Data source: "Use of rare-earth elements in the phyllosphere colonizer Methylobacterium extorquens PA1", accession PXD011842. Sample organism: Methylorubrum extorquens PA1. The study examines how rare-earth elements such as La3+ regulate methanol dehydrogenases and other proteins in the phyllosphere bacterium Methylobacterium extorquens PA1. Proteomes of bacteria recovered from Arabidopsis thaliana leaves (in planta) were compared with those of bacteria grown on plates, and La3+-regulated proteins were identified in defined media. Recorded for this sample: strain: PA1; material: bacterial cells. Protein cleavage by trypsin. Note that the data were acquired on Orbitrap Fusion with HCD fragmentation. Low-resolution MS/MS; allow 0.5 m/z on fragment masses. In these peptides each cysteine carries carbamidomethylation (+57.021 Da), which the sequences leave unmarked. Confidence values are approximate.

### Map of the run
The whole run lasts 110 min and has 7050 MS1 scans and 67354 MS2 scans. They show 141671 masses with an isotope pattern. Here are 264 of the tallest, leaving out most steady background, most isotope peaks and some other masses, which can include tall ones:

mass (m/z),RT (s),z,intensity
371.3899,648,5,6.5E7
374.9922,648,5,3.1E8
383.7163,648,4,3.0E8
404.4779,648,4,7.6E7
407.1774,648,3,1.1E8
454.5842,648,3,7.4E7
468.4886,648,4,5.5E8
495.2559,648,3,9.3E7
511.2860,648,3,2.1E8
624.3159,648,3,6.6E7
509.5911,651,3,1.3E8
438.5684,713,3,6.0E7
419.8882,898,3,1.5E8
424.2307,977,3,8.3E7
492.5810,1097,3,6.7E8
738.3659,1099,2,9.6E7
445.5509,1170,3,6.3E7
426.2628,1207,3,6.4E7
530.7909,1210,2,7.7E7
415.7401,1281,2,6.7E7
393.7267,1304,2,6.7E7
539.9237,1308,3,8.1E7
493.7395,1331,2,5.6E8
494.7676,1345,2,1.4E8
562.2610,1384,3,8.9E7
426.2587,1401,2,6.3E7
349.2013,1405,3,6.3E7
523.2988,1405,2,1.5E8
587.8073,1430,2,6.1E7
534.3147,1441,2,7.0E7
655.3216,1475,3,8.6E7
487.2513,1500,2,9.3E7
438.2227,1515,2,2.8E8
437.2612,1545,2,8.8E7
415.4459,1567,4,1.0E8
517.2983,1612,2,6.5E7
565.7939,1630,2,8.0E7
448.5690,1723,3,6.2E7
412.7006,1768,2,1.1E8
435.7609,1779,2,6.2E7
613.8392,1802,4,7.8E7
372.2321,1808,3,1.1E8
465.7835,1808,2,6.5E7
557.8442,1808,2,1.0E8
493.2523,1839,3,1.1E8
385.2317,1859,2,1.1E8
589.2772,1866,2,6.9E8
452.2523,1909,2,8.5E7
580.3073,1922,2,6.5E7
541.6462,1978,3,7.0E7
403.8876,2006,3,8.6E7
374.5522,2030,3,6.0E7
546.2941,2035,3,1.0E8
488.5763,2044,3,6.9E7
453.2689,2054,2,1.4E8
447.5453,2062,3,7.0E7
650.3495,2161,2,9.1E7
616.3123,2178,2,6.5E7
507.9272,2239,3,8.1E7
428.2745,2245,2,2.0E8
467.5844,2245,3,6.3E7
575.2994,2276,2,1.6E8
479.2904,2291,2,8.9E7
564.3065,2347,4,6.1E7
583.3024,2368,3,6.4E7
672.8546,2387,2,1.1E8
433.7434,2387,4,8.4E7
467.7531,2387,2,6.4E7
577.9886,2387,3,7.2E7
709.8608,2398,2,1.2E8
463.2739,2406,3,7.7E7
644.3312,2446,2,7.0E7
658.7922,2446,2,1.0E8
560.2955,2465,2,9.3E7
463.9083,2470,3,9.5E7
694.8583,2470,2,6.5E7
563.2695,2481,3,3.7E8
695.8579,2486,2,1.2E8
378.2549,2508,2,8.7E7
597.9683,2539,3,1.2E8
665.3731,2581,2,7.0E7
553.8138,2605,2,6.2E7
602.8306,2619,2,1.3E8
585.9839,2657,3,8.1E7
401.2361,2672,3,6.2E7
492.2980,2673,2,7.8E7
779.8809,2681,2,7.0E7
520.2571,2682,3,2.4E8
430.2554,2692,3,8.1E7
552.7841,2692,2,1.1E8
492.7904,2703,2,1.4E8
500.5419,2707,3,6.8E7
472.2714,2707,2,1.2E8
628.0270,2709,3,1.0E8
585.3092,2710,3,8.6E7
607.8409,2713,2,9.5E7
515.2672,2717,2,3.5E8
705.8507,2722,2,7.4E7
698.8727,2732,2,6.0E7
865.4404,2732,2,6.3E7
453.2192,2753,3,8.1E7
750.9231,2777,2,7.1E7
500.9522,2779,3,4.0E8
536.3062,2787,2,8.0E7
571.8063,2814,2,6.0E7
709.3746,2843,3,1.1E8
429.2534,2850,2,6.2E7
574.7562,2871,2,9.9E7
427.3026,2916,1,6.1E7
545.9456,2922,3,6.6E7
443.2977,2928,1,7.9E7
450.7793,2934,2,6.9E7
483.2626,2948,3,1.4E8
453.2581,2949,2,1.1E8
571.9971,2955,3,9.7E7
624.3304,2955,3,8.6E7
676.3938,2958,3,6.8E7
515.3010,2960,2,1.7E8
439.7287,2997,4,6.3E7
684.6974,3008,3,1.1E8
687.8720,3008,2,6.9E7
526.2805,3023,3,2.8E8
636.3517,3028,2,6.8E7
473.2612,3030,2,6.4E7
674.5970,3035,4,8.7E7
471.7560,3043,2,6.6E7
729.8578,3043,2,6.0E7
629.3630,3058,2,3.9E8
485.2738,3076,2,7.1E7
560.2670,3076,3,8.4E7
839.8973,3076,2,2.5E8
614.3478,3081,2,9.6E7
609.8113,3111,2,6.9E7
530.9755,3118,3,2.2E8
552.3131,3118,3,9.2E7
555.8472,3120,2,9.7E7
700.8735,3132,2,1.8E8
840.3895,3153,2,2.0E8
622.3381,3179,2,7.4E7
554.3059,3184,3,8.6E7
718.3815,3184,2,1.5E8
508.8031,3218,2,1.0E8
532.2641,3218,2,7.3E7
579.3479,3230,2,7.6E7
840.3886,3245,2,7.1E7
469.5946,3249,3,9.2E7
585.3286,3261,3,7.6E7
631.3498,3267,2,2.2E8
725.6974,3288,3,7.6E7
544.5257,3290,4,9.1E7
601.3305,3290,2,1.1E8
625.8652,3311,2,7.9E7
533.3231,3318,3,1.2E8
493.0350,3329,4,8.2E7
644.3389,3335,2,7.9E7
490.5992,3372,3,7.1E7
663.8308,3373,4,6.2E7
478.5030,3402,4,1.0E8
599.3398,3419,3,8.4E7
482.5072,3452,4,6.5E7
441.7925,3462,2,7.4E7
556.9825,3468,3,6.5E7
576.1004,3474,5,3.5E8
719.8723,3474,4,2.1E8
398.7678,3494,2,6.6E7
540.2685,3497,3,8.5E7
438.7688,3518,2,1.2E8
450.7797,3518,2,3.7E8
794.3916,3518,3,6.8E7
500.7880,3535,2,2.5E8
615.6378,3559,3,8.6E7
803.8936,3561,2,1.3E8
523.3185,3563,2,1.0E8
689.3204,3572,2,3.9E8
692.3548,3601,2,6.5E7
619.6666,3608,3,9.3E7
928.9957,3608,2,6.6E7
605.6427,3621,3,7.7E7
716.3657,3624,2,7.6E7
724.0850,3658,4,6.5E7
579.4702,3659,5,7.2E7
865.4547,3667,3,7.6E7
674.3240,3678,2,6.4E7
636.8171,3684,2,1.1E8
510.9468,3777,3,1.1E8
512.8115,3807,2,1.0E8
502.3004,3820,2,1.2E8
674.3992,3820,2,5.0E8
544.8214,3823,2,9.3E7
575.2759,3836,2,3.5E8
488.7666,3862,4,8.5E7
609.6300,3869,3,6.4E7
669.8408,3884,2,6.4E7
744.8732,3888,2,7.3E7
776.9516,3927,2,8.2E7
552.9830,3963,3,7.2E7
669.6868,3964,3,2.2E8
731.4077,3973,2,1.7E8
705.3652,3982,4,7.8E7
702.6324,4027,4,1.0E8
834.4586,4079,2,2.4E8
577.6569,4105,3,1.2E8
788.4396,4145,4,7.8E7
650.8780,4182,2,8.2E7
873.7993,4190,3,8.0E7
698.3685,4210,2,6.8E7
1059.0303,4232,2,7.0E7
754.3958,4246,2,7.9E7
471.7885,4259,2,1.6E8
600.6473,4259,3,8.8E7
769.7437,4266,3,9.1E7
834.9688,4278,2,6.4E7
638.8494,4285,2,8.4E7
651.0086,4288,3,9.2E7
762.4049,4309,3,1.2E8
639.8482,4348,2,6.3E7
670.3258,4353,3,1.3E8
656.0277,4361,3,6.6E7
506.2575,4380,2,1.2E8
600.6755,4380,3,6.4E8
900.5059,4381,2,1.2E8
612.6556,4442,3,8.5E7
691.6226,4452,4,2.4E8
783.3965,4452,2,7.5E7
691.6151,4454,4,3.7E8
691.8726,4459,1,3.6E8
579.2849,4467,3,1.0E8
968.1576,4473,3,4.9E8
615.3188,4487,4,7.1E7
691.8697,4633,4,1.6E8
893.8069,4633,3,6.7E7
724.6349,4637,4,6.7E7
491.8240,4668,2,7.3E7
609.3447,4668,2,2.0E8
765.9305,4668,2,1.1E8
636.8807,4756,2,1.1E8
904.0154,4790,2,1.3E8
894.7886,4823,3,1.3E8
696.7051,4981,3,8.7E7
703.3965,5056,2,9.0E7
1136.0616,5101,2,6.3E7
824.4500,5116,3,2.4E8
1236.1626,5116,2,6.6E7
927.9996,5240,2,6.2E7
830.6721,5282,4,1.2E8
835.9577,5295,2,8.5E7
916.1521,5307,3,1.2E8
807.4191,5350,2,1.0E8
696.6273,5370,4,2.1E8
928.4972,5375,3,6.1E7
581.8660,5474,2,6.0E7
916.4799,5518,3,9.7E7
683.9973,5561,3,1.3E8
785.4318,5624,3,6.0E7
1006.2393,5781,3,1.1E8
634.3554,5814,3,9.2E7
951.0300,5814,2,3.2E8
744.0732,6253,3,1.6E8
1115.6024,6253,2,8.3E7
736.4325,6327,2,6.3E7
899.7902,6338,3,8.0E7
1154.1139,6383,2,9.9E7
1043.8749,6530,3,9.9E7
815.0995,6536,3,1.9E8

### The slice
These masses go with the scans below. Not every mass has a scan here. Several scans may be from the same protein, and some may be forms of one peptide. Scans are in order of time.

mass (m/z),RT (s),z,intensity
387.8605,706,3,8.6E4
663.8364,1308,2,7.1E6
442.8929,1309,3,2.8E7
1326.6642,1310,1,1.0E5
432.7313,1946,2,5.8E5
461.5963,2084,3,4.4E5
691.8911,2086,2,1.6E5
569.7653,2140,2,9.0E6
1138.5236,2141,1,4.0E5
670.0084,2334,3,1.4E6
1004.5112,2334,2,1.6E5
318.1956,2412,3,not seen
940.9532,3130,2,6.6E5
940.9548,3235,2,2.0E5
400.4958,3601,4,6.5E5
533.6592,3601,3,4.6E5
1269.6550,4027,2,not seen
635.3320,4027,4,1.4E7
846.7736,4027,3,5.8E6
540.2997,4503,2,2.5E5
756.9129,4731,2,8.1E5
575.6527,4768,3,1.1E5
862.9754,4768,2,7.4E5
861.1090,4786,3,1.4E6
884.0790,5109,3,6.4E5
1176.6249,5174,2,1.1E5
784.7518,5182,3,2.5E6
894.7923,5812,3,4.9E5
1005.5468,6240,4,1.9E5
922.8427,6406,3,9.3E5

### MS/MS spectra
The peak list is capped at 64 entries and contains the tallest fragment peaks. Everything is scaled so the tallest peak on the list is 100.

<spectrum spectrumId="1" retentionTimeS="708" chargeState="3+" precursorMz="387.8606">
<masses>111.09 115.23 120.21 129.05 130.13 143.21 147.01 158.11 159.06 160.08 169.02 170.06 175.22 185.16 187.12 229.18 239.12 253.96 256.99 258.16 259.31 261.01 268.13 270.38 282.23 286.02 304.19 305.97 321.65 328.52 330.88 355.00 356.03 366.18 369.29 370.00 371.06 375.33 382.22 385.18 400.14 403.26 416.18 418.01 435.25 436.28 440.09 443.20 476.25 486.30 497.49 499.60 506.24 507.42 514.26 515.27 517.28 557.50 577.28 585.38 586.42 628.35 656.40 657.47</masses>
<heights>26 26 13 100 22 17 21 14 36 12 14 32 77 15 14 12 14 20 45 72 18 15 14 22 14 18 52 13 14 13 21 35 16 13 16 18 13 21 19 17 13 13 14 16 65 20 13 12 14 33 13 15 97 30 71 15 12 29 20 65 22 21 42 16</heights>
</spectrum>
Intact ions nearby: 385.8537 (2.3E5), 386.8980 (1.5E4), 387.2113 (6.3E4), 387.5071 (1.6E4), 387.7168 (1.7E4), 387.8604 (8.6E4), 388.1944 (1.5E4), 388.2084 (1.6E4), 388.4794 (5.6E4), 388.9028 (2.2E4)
Sequence: VREEAAAMER
Estimated probability: 99%
Could also be: none close
Fragment annotation: y1 = 175.22, y2 = 304.19, y3 = 435.25, y4 = 506.24, y5 = 577.28, y9^3 = 355.00, b3 = 385.18, b4 = 514.26, b5 = 585.38, b6 = 656.40, y1-NH3 = 158.11, y3+i = 436.28, y4+i = 507.42, b4+i = 515.27, b5+i = 586.42, b6+i = 657.47

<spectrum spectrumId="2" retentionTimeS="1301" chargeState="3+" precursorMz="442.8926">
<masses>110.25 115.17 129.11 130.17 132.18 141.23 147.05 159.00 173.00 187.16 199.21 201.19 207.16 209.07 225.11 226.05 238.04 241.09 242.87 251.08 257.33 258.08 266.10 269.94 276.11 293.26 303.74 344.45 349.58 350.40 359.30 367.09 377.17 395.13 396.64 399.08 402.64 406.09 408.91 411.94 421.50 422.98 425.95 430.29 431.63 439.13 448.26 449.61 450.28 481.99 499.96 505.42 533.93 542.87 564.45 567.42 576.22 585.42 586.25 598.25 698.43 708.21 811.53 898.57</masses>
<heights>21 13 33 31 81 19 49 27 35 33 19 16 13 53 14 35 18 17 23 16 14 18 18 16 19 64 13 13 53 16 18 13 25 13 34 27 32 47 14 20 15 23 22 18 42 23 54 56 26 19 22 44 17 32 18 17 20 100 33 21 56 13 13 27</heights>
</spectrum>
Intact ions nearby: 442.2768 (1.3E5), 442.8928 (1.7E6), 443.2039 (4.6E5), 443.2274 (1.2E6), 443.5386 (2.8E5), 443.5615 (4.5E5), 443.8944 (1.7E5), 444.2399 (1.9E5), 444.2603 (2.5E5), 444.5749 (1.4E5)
Sequence: NQGESLIHATEK
Estimated probability: 99%
Could also be: none close
Fragment annotation: y1 = 147.05, y2 = 276.11, y3 = 377.17, y4 = 448.26, y5 = 585.42, y5^2 = 293.26, y6 = 698.43, y6^2 = 349.58, y7 = 811.53, y7^2 = 406.09, y8 = 898.57, y8^2 = 449.61, y10^2 = 542.87, y1-H2O = 129.11, y4-H2O = 430.29, Imm-H = 110.25, y5+i = 586.25

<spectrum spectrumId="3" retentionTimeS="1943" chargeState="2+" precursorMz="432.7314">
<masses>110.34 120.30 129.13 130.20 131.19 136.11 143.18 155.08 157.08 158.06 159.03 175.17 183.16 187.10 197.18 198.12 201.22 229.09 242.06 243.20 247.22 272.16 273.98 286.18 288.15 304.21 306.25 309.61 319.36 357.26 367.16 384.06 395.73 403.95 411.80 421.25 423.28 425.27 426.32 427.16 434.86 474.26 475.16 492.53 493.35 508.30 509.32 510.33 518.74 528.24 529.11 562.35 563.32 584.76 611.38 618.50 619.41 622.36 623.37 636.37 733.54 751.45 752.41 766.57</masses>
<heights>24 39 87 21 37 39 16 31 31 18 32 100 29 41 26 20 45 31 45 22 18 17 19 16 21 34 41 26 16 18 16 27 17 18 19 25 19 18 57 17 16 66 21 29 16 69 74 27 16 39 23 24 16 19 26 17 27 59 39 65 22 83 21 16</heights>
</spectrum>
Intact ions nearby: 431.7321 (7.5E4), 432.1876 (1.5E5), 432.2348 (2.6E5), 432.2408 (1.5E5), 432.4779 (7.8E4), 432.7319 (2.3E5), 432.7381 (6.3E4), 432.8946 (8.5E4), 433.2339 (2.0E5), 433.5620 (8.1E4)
Sequence: IDQSFVR
Estimated probability: 95%
Could also be: none close
Fragment annotation: y1 = 175.17, y3 = 421.25, y4 = 508.30, y5 = 636.37, y6 = 751.45, b2 = 229.09, b3 = 357.26, y1-H2O = 157.08, a2 = 201.22, y6+i = 752.41

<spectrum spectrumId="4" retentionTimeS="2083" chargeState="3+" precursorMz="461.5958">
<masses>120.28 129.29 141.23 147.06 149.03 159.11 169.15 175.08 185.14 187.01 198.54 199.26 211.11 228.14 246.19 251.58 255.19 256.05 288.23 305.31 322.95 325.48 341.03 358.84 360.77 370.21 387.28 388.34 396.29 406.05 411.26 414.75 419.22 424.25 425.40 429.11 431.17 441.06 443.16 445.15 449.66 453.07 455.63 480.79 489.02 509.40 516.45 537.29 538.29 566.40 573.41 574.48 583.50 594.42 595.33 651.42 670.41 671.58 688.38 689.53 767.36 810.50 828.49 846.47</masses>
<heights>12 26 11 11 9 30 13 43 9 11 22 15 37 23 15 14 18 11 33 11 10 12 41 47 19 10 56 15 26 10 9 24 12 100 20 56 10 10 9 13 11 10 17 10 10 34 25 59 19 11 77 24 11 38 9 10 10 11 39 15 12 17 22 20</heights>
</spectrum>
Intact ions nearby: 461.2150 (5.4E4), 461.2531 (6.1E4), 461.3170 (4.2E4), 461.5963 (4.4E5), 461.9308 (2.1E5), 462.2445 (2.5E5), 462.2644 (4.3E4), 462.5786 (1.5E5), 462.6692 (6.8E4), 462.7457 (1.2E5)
Sequence: ARPVIGTDGEVIR
Estimated probability: 99%
Could also be: none close
Fragment annotation: y1 = 175.08, y2 = 288.23, y3 = 387.28, y4 = 516.45, y5 = 573.41, y6 = 688.38, y8 = 846.47, b2 = 228.14, b4 = 424.25, b5 = 537.29, b6 = 594.42, b8 = 810.50, b2-NH3 = 211.11, a4 = 396.29, a5 = 509.40, parent-H2O^3 = 455.63, y3+i = 388.34, b4+i = 425.40, b5+i = 538.29, y5+i = 574.48, b6+i = 595.33, y6+i = 689.53

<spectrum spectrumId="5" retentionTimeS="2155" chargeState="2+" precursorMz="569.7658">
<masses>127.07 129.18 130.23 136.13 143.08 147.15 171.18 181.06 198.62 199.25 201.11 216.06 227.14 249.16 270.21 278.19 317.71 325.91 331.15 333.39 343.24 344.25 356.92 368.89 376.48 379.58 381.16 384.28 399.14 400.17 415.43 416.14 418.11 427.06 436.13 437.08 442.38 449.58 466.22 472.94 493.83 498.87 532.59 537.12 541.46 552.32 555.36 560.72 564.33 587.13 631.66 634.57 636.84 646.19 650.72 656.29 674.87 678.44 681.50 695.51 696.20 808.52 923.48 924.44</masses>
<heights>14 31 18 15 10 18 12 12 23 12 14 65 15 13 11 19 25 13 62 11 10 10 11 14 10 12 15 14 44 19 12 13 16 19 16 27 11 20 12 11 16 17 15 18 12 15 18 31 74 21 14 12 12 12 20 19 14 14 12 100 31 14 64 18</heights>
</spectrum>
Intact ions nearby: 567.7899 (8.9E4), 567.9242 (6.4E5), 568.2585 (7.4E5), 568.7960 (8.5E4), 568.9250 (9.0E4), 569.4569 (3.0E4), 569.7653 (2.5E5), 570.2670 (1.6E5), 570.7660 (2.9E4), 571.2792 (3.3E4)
Sequence: TNDLMQASMK
Estimated probability: 99%
Could also be: none close
Fragment annotation: y1 = 147.15, y2 = 278.19, y4 = 436.13, y5 = 564.33, y6 = 695.51, y7 = 808.52, y8 = 923.48, b2 = 216.06, b3 = 331.15, y1-H2O = 129.18, parent-H2O^2 = 560.72, y8+i = 924.44

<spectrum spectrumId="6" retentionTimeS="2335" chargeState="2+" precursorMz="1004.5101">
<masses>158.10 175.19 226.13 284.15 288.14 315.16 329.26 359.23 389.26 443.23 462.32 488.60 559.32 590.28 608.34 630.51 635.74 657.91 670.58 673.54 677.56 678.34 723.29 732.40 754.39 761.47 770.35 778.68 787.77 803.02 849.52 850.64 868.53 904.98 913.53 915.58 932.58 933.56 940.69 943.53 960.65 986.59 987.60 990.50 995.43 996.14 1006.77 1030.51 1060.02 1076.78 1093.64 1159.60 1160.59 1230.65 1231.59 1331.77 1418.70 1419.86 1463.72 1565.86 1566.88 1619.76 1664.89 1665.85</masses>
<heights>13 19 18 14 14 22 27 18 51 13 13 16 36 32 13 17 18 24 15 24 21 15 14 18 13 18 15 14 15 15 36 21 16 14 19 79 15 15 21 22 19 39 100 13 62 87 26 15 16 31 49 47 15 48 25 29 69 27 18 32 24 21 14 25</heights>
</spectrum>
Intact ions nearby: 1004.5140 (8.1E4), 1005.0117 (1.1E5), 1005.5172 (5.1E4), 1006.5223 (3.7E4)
Sequence: KSQVFSTAEDNQNAVTIR
Estimated probability: 99%
Could also be: none close
Fragment annotation: y1 = 175.19, y2 = 288.14, y3 = 389.26, y5 = 559.32, y6 = 673.54, y8 = 915.58, y9 = 1030.51, y10 = 1159.60, y11 = 1230.65, y12 = 1331.77, y13 = 1418.70, y14 = 1565.86, y15 = 1664.89, y17^2 = 940.69, b4 = 443.23, b5 = 590.28, b8 = 849.52, b10 = 1093.64, b15 = 1619.76, y1-NH3 = 158.10, b7-NH3 = 761.47, parent-H2O^2 = 995.43, b8+i = 850.64, y10+i = 1160.59, y11+i = 1231.59, y13+i = 1419.86, y14+i = 1566.88

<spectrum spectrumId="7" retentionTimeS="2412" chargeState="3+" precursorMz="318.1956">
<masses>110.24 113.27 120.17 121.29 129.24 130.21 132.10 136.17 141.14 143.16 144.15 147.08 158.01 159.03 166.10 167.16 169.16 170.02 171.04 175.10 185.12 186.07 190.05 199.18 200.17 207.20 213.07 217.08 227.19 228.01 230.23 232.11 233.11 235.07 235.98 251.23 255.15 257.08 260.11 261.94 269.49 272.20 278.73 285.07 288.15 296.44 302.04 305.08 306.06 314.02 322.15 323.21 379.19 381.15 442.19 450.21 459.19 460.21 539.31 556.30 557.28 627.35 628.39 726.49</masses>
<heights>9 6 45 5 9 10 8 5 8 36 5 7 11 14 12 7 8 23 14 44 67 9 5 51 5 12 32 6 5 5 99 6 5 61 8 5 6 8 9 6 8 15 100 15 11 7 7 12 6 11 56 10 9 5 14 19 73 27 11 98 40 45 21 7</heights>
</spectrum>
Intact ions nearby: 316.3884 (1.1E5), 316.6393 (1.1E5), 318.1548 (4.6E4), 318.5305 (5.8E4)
Sequence: LLVAPHFR
Estimated probability: 99%
Could also be: none close
Fragment annotation: y1 = 175.10, y2 = 322.15, y3 = 459.19, y3^2 = 230.23, y4 = 556.30, y4^2 = 278.73, y5 = 627.35, y5^2 = 314.02, y6 = 726.49, b2 = 227.19, y3-NH3 = 442.19, a2 or b4^2 = 199.18, Imm-F = 120.17, y3+i = 460.21, y4+i = 557.28, y5+i = 628.39

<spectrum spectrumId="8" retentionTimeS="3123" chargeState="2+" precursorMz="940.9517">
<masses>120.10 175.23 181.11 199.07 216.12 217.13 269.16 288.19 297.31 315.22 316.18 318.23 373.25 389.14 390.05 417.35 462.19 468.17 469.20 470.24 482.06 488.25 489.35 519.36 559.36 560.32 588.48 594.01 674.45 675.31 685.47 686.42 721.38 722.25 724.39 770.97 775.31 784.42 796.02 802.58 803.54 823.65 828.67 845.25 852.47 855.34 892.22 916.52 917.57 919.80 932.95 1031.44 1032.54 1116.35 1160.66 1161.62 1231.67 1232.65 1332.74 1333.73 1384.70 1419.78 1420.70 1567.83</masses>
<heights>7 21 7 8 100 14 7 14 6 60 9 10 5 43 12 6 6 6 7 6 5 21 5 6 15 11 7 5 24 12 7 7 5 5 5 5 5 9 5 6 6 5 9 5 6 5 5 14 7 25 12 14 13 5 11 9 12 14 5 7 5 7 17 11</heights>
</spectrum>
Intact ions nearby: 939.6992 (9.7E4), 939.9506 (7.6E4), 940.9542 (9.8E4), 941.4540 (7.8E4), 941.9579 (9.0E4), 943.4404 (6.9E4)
Relative to scan 6, this peptide measures about 127.12 Da lighter. The peaks in common include that scan's y1, y2, y3 and y5.
Sequence: SQVFSTAEDNQN(+0.98)AVTIR
Estimated probability: 95%
Could also be: none close
Fragment annotation: y1 = 175.23, y2 = 288.19, y3 = 389.14, y4 = 488.25, y5 = 559.36, y6 = 674.45, y7 = 802.58, y8 = 916.52, y9 = 1031.44, y10 = 1160.66, y11 = 1231.67, y12 = 1332.74, y13 = 1419.78, b2 = 216.12, b3 = 315.22, b4 = 462.19, b7 = 721.38, b2-NH3 = 199.07, b3-H2O = 297.31, Imm-F = 120.10, y3+i = 390.05, y4+i = 489.35, y6+i = 675.31, y8+i = 917.57, y10+i = 1161.62

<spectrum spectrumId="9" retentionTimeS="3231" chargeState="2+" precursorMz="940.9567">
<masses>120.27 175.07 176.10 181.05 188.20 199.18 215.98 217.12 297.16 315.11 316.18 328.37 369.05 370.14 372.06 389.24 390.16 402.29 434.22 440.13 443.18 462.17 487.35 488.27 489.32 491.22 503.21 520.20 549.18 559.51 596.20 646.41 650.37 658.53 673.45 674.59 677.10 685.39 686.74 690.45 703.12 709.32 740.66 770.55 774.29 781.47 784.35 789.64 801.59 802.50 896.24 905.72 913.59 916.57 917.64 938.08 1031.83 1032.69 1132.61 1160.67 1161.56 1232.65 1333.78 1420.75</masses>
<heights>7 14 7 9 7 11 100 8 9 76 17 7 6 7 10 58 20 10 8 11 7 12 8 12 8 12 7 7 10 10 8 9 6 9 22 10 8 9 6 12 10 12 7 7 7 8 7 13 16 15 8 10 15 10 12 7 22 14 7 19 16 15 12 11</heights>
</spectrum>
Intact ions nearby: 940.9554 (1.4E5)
The same precursor as scan 8, but 2 min later. A modification may sit on another residue here, which would move the fragments between the two sites. Shared peaks include scan 8's b3, b4, y1, y3, y4, y5, y8 and y10.
Sequence: SQVFSTAEDN(+0.98)QNAVTIR
Estimated probability: 60%
Could also be: SQVFSTAEDNQ(+0.98)NAVTIR (25%); SQVFSTAEDNQN(+0.98)AVTIR (10%)
Positional isomers that this scan does not fully resolve.
Fragment annotation, assuming the first: y1 = 175.07, y3 = 389.24, y4 = 488.27, y5 = 559.51, y6 = 673.45, y7 = 801.59, y8 = 916.57, y10 = 1160.67, b2 = 215.98, b3 = 315.11, b4 = 462.17, b5 = 549.18, b6 = 650.37, y3-NH3 = 372.06, b2-NH3 = 199.18, b3-H2O = 297.16, b7-H2O = 703.12, a2 = 188.20, a4 = 434.22, Imm-F = 120.27, y3+i = 390.16, y6+i = 674.59, y10+i = 1161.56

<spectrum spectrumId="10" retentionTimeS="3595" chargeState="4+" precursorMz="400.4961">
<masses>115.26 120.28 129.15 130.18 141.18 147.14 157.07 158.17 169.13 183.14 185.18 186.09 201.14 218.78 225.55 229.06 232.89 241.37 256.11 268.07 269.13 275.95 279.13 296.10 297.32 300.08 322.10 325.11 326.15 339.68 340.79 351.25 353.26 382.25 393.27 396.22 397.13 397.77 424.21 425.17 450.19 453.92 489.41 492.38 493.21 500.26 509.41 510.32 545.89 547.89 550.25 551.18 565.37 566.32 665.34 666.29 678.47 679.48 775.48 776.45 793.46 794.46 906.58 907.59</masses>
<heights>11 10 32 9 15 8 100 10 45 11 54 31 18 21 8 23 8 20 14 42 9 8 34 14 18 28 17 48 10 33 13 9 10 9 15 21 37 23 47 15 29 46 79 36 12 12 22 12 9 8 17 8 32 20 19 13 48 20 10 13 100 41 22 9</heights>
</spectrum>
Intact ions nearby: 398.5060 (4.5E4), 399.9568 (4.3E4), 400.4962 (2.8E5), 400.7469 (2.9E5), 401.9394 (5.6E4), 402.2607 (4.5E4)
Sequence: LKPAVIALDIDRFK
Estimated probability: 99%
Could also be: none close
Fragment annotation: y1 = 147.14, y3 = 450.19, y4 = 565.37, y5 = 678.47, y6 = 793.46, y7 = 906.58, y7^2 = 453.92, y8^2 = 489.41, y9^2 = 545.89, b5 = 509.41, y1-H2O = 129.15, y6-H2O = 775.48, y6-NH3 = 776.45, b4-NH3 = 393.27, b5-NH3 = 492.38, parent-H2O^4 = 396.22, Imm-F = 120.28, b5-NH3+i = 493.21, y6+i = 794.46, y7+i = 907.59

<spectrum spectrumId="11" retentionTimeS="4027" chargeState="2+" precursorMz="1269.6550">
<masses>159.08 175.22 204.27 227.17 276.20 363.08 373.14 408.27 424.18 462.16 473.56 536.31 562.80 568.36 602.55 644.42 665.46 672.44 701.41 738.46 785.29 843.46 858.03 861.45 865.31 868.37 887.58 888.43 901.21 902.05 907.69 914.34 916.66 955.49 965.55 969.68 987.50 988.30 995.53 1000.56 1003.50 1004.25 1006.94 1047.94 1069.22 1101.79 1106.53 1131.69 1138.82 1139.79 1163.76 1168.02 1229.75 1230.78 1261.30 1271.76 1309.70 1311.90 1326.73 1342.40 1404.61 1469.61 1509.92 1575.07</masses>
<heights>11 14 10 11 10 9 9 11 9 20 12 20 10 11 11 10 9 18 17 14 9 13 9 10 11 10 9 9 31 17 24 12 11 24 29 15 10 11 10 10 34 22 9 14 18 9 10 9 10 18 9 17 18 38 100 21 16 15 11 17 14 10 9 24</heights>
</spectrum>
Sequence: SVSEYGDKVSAADKGAIESAITALR
Estimated probability: 90%
Could also be: none close
Fragment annotation: y1 = 175.22, y6 = 644.42, y11 = 1101.79, y12 = 1229.75, y18^2 = 901.21, b7 = 738.46, b9 = 965.55, b13 = 1309.70, y8-NH3 = 843.46, y13-H2O = 1326.73, b11-NH3 = 1106.53, a2 = 159.08

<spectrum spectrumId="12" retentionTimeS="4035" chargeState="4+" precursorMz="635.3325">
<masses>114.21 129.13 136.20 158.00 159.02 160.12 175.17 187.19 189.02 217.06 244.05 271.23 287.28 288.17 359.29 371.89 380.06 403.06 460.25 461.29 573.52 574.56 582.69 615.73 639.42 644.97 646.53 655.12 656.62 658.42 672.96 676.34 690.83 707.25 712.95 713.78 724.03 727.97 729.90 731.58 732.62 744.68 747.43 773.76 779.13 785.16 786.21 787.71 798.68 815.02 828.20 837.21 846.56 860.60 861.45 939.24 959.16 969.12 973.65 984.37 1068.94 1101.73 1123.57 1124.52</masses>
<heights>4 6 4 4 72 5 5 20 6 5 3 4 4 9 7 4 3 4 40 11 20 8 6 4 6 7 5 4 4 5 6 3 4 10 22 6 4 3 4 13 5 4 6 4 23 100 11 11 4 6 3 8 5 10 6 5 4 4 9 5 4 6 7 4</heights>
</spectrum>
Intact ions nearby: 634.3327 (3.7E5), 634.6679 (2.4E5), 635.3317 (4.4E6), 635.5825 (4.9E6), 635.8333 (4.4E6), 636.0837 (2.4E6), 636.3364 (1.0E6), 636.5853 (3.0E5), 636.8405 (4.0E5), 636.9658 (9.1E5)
Sequence: SVSEYGDKVSAADKGAIESAITALR
Estimated probability: 99%
Could also be: none close
Fragment annotation: y1 = 175.17, y2 = 288.17, y3 = 359.29, y4 = 460.25, y5 = 573.52, y5^2 = 287.28, y7 = 731.58, y8 = 860.60, y9 = 973.65, y11 = 1101.73, y13^2 = 672.96, y16^2 = 787.71, y17^2 = 837.21, y21^3 = 712.95, y23^3 = 785.16, b2 = 187.19, b11 = 1123.57, y2-NH3 = 271.23, a2 = 159.02, Imm-Y = 136.20, y4+i = 461.29, y5+i = 574.56, y7+i = 732.62, y8+i = 861.45, b11+i = 1124.52

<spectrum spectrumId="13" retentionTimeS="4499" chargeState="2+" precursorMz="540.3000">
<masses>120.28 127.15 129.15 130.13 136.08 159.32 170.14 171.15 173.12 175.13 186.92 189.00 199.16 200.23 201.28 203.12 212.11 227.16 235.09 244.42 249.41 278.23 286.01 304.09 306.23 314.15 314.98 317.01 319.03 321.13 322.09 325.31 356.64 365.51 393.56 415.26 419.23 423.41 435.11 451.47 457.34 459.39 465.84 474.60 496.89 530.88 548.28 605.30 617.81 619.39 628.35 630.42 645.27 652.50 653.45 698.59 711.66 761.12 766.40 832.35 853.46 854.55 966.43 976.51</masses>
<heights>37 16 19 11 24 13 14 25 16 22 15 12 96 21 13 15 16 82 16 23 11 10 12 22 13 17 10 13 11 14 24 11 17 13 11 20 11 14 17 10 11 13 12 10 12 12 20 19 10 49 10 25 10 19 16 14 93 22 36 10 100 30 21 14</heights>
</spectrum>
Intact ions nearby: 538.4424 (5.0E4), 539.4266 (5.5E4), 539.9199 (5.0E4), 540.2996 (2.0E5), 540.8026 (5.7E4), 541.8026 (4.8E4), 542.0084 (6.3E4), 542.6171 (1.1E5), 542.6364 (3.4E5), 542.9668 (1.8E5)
Sequence: ILSFAEMIR
Estimated probability: 99%
Could also be: none close
Fragment annotation: y1 = 175.13, y3 = 419.23, y4 = 548.28, y5 = 619.39, y6 = 766.40, y7 = 853.46, y8 = 966.43, b2 = 227.16, b3 = 314.15, a2 = 199.16, Imm-F = 120.28, y7+i = 854.55

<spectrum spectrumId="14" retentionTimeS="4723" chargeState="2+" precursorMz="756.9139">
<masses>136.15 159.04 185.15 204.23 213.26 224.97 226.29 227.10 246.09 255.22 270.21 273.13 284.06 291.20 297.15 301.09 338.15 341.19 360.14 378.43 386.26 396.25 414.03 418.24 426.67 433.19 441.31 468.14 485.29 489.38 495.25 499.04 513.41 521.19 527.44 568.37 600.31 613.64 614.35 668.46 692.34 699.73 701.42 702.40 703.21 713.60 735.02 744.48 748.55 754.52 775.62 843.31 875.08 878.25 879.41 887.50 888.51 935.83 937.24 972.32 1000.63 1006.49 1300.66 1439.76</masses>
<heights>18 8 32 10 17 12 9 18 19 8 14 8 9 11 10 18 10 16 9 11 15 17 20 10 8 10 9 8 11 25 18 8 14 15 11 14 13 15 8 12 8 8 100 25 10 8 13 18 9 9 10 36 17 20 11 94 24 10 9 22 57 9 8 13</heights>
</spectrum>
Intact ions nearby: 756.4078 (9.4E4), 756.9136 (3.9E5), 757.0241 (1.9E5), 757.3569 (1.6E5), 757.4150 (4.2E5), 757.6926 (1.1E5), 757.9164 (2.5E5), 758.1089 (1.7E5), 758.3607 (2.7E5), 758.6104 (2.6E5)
Sequence: LVGSGVIWPDLGGSR
Estimated probability: 99%
Could also be: none close
Fragment annotation: y5 = 489.38, y7 = 701.42, y8 = 887.50, y9 = 1000.63, y13 = 1300.66, b2 = 213.26, b3 = 270.21, b6 = 513.41, b5-H2O = 396.25, b6-H2O = 495.25, a2 = 185.15, a5 = 386.26, a6 = 485.29, Imm-W = 159.04, y7+i = 702.40, y8+i = 888.51

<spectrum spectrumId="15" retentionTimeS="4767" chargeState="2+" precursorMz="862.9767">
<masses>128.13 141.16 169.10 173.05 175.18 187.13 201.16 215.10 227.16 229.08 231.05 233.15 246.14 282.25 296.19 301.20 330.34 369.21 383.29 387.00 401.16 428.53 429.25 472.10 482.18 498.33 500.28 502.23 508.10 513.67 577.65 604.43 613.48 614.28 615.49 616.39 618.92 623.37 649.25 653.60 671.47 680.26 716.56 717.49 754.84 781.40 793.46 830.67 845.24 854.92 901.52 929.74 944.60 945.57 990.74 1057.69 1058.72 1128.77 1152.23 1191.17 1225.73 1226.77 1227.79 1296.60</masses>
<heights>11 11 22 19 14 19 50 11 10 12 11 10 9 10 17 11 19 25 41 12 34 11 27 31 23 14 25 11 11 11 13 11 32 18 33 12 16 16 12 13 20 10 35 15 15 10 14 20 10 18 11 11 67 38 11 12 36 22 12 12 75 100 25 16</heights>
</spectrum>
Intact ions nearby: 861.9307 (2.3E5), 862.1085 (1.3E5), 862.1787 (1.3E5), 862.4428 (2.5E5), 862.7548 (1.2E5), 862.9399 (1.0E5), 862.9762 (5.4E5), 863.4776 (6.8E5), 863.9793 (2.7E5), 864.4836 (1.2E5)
Sequence: VTLDAPAIDLTPTIER
Estimated probability: 99%
Could also be: none close
Fragment annotation: y1 = 175.18, y5 = 615.49, y6 = 716.56, y8 = 944.60, y9 = 1057.69, y10 = 1128.77, y11 = 1225.73, y11^2 = 613.48, y12 = 1296.60, y12^2 = 649.25, b2 = 201.16, b4 = 429.25, b5 = 500.28, b8 = 781.40, b3-H2O = 296.19, a2 = 173.05, y5+i = 616.39, y6+i = 717.49, y8+i = 945.57

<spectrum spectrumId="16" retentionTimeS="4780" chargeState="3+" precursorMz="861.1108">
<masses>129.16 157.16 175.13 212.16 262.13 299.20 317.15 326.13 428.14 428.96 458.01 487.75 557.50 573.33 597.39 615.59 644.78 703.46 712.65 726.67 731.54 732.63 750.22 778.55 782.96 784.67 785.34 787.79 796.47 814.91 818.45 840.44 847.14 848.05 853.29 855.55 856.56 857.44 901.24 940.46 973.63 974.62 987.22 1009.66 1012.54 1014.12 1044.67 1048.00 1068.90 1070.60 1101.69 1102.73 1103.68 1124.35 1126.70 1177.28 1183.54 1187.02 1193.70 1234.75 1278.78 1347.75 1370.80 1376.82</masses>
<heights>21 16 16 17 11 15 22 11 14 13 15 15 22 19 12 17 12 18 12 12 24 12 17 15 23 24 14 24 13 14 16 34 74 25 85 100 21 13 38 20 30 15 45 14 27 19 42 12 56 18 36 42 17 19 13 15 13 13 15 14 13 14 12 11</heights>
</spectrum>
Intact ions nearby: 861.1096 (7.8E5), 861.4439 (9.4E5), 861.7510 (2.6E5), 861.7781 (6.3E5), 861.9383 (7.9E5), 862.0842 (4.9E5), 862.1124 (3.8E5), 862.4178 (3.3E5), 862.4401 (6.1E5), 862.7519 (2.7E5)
Compared with scan 12, this peptide measures about 43.01 Da heavier. Recurring here: that scan's y1, y5, y7, y9, y11 and y16^2.
Sequence: (+43.01)-SVSEYGDKVSAADKGAIESAITALR
Estimated probability: 85%
Could also be: none close
Fragment annotation: y1 = 175.13, y5 = 573.33, y7 = 731.54, y9 = 973.63, y10 = 1044.67, y11 = 1101.69, y12^2 = 615.59, y16^2 = 787.79, y18^2 = 901.24, y20^2 = 987.22, y21^2 = 1068.90, b3 = 317.15, y1-H2O = 157.16, b2-H2O = 212.16, b3-H2O = 299.20, b4-H2O = 428.14, parent-H2O^3 = 855.55, y7+i = 732.63, y9+i = 974.62

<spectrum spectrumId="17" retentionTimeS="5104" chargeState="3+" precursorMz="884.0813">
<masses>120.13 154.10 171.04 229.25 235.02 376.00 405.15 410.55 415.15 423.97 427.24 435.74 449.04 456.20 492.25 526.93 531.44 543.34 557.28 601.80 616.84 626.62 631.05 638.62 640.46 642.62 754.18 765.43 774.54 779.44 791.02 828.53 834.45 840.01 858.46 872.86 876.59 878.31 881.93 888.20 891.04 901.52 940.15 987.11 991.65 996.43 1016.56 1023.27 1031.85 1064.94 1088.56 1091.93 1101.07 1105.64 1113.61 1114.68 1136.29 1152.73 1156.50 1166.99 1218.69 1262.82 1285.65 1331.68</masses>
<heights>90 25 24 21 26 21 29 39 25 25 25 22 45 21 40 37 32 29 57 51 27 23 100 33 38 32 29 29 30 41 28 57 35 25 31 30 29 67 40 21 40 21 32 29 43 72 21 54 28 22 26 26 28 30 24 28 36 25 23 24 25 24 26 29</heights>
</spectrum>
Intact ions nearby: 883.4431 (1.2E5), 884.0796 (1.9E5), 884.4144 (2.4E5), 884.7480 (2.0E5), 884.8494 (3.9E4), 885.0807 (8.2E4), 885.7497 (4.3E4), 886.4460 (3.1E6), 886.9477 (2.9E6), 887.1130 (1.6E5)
Sequence: EAGARPDWMVFALTNDTDEQIDR
Estimated probability: 90%
Could also be: none close
Fragment annotation: y4 = 531.44, y7 = 876.59, y8 = 991.65, y9 = 1105.64, b10 = 1113.61, b10^2 = 557.28, b11^2 = 631.05, b12 = 1331.68, b16^2 = 888.20, y19-H2O^2 = 1152.73, b18-H2O^2 = 987.11, b18^2 or b9-H2O = 996.43, parent-H2O^3 = 878.31, Imm-F = 120.13

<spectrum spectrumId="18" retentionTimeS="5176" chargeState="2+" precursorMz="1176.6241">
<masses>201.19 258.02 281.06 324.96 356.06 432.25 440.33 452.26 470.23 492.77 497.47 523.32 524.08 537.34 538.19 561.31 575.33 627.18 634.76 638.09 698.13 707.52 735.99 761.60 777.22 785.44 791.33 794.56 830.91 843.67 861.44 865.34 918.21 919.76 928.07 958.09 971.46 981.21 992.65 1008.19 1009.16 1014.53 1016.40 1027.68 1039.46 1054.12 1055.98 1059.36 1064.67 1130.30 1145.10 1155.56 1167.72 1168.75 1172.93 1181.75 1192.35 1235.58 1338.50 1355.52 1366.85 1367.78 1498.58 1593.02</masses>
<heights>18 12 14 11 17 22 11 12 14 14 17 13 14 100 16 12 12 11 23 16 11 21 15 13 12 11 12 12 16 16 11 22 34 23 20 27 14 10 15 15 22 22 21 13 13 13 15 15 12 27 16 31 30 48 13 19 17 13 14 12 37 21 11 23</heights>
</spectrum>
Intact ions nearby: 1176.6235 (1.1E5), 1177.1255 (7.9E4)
Sequence: EMAADNKLLGQFDLVGIPPAPR
Estimated probability: 90%
Could also be: none close
Fragment annotation: y4 = 440.33, y5 = 537.34, y7 = 707.52, y9 = 919.76, y11 = 1181.75, y13 = 1366.85, y15 = 1593.02, y17^2 = 918.21, parent-H2O^2 = 1167.72, y5+i = 538.19, y13+i = 1367.78

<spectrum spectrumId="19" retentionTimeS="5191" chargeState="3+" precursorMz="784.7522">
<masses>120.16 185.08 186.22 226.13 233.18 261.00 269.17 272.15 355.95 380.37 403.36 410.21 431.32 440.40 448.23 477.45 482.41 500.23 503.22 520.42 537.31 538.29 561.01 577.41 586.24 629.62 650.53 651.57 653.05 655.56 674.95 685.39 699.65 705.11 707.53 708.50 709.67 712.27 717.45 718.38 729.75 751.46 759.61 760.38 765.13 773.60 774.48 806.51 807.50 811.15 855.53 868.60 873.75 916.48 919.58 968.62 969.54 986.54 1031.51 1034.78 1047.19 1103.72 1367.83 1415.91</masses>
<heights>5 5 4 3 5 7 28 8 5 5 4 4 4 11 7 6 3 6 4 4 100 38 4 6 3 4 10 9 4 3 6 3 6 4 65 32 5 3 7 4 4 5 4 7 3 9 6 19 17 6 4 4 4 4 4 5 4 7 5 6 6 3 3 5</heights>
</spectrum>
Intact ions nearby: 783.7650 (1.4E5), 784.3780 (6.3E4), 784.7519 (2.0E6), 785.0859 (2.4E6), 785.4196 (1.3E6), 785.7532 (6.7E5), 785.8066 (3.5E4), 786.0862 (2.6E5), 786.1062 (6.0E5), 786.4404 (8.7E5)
Same neutral mass as scan 18, at another charge and at about the same time. Recurring here: scan 18's y4, y5, y7 and y9.
Sequence: EMAADNKLLGQFDLVGIPPAPR
Estimated probability: 99%
Could also be: none close
Fragment annotation: y2 = 272.15, y4 = 440.40, y5 = 537.31, y5^2 = 269.17, y6 = 650.53, y7 = 707.53, y8 = 806.51, y9 = 919.58, y10 = 1034.78, y12^2 = 655.56, b2 = 261.00, b4 = 403.36, b7 = 760.38, b9 = 986.54, b11^2 = 586.24, b13^2 = 717.45, b14^2 = 773.60, y5-NH3 = 520.42, b5-H2O = 500.23, b8-H2O = 855.53, b9-H2O = 968.62, a2 = 233.18, Imm-F = 120.16, y5+i = 538.29, y7+i = 708.50

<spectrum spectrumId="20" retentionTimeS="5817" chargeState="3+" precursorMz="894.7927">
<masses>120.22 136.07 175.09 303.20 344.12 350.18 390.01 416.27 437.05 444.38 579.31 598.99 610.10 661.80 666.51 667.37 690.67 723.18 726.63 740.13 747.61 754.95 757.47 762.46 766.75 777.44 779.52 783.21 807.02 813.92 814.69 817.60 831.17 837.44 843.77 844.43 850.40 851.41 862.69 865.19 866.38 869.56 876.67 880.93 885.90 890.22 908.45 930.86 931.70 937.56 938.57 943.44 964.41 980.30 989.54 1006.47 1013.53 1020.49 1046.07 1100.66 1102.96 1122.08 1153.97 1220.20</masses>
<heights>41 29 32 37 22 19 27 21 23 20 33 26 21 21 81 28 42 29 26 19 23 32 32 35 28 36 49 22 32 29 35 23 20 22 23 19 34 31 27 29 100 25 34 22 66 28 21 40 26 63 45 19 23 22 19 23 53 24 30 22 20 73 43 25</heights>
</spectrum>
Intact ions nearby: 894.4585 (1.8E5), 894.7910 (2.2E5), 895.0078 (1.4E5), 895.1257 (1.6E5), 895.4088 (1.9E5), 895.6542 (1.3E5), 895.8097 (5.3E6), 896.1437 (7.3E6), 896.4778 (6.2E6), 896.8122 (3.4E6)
Sequence: IHDLGAGLVLDDFGTGYSAISYLQR with an M+1 precursor
Estimated probability: 99%
Could also be: none close
Fragment annotation: y1 = 175.09, y2 = 303.20, y3 = 416.27, y4 = 579.31, y5 = 666.51, y6 = 779.52, y7 = 850.40, y8 = 937.56, y9 = 1100.66, b8 = 777.44, b9 = 876.67, b10 = 989.54, Imm-F = 120.22, Imm-Y = 136.07, y5+i = 667.37, y8+i = 938.57

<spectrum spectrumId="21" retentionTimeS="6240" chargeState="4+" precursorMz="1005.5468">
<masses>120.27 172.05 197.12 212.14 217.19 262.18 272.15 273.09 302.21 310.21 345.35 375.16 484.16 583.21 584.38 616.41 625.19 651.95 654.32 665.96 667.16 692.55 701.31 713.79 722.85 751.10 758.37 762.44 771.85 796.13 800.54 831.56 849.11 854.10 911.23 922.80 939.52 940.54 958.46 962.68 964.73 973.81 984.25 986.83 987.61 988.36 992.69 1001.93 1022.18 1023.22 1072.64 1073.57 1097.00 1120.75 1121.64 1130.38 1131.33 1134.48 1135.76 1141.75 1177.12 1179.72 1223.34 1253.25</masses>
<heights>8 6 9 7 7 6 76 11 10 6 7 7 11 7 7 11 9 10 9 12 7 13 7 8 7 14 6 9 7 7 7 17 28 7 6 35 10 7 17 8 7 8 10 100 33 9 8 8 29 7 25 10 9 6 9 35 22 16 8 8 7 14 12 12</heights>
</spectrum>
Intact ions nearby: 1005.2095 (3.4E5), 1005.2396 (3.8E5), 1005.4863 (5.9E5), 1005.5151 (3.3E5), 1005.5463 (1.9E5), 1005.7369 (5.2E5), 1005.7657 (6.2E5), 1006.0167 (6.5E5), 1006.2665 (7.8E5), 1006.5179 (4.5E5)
Sequence: no peptide assigned

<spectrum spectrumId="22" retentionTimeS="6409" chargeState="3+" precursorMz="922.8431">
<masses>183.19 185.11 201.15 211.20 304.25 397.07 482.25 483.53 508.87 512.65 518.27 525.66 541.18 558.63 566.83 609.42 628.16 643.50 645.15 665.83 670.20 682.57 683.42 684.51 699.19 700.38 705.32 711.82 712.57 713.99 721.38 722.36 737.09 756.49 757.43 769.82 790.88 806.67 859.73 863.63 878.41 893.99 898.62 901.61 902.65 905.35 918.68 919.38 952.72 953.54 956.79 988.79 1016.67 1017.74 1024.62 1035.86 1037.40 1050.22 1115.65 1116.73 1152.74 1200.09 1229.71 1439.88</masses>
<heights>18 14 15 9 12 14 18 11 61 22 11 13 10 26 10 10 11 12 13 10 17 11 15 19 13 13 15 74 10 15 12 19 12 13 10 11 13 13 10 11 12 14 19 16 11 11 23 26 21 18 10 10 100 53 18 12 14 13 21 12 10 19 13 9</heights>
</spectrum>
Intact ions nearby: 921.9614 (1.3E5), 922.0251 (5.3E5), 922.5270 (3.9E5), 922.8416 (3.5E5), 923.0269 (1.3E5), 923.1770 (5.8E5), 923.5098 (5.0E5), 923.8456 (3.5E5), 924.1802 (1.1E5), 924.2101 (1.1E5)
Sequence: IPPSTFLPVAEETGVIVPLGNFAIER
Estimated probability: 90%
Could also be: none close
Fragment annotation: y2 = 304.25, y7 = 806.67, y8 = 919.38, y9 = 1016.67, y9^2 = 508.87, y10 = 1115.65, y10^2 = 558.63, b2 = 211.20, b6 = 643.50, b7 = 756.49, b9 = 952.72, b11 = 1152.74, b14 = 1439.88, b15^2 = 769.82, y8-H2O = 901.61, b14-H2O^2 = 711.82, a2 = 183.19, y8-H2O+i = 902.65, y9+i = 1017.74, y10+i = 1116.73

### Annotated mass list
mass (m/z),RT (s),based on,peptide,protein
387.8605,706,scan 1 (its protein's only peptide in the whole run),VREEAAAMER,Rubrerythrin family protein (A0A1S1P0E8) (rests on one peptide)
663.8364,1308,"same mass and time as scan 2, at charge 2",NQGESLIHATEK,dnaK
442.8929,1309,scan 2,NQGESLIHATEK,dnaK
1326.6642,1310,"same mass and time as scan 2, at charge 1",NQGESLIHATEK,dnaK
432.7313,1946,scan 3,IDQSFVR,EAL domain-containing protein (A0AAX3WPH5)
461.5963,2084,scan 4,ARPVIGTDGEVIR,EAL domain-containing protein (A0AAX3WPH5)
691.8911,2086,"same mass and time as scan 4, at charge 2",ARPVIGTDGEVIR,EAL domain-containing protein (A0AAX3WPH5)
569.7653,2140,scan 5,TNDLMQASMK,dnaK
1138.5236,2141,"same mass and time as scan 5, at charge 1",TNDLMQASMK,dnaK
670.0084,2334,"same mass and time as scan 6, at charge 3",KSQVFSTAEDNQNAVTIR,dnaK
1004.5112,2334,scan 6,KSQVFSTAEDNQNAVTIR,dnaK
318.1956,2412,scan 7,LLVAPHFR,EAL domain-containing protein (A0AAX3WPH5)
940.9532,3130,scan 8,SQVFSTAEDNQN(+0.98)AVTIR,dnaK
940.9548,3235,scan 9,SQVFSTAEDN(+0.98)QNAVTIR (site uncertain),dnaK
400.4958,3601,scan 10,LKPAVIALDIDRFK,EAL domain-containing protein (A0AAX3WPH5)
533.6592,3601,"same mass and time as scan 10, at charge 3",LKPAVIALDIDRFK,EAL domain-containing protein (A0AAX3WPH5)
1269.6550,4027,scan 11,SVSEYGDKVSAADKGAIESAITALR,dnaK
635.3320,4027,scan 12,SVSEYGDKVSAADKGAIESAITALR,dnaK
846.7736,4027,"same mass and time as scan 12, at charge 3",SVSEYGDKVSAADKGAIESAITALR,dnaK
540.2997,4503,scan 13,ILSFAEMIR,EAL domain-containing protein (A0AAX3WPH5)
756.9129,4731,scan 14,LVGSGVIWPDLGGSR,EAL domain-containing protein (A0AAX3WPH5)
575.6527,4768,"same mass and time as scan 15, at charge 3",VTLDAPAIDLTPTIER,EAL domain-containing protein (A0AAX3WPH5)
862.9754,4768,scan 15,VTLDAPAIDLTPTIER,EAL domain-containing protein (A0AAX3WPH5)
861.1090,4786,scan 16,(+43.01)-SVSEYGDKVSAADKGAIESAITALR,dnaK
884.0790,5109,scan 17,EAGARPDWMVFALTNDTDEQIDR,EAL domain-containing protein (A0AAX3WPH5)
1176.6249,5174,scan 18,EMAADNKLLGQFDLVGIPPAPR,dnaK
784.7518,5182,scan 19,EMAADNKLLGQFDLVGIPPAPR,dnaK
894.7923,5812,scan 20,IHDLGAGLVLDDFGTGYSAISYLQR with an M+1 precursor,EAL domain-containing protein (A0AAX3WPH5)
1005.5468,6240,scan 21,not assigned,-
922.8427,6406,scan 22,IPPSTFLPVAEETGVIVPLGNFAIER,EAL domain-containing protein (A0AAX3WPH5)

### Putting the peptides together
- Scans 2, 5, 6, 8, 9, 11, 12, 16, 18 and 19: 6 peptides of Chaperone protein DnaK (dnaK, A9W6R7, Methylorubrum extorquens). These scans cover residues 417-434, 441-462, 532-568 and 583-592 of its 639 residues.
- Scans 3, 4, 7, 10, 13, 14, 15, 17, 20 and 22: 10 peptides of EAL domain-containing protein (KEC54_11620, A0AAX3WPH5, Methylorubrum extorquens). These scans cover residues 40-55, 84-129, 503-515, 568-581, 634-642, 767-792, 867-891 and 899-905 of its 976 residues.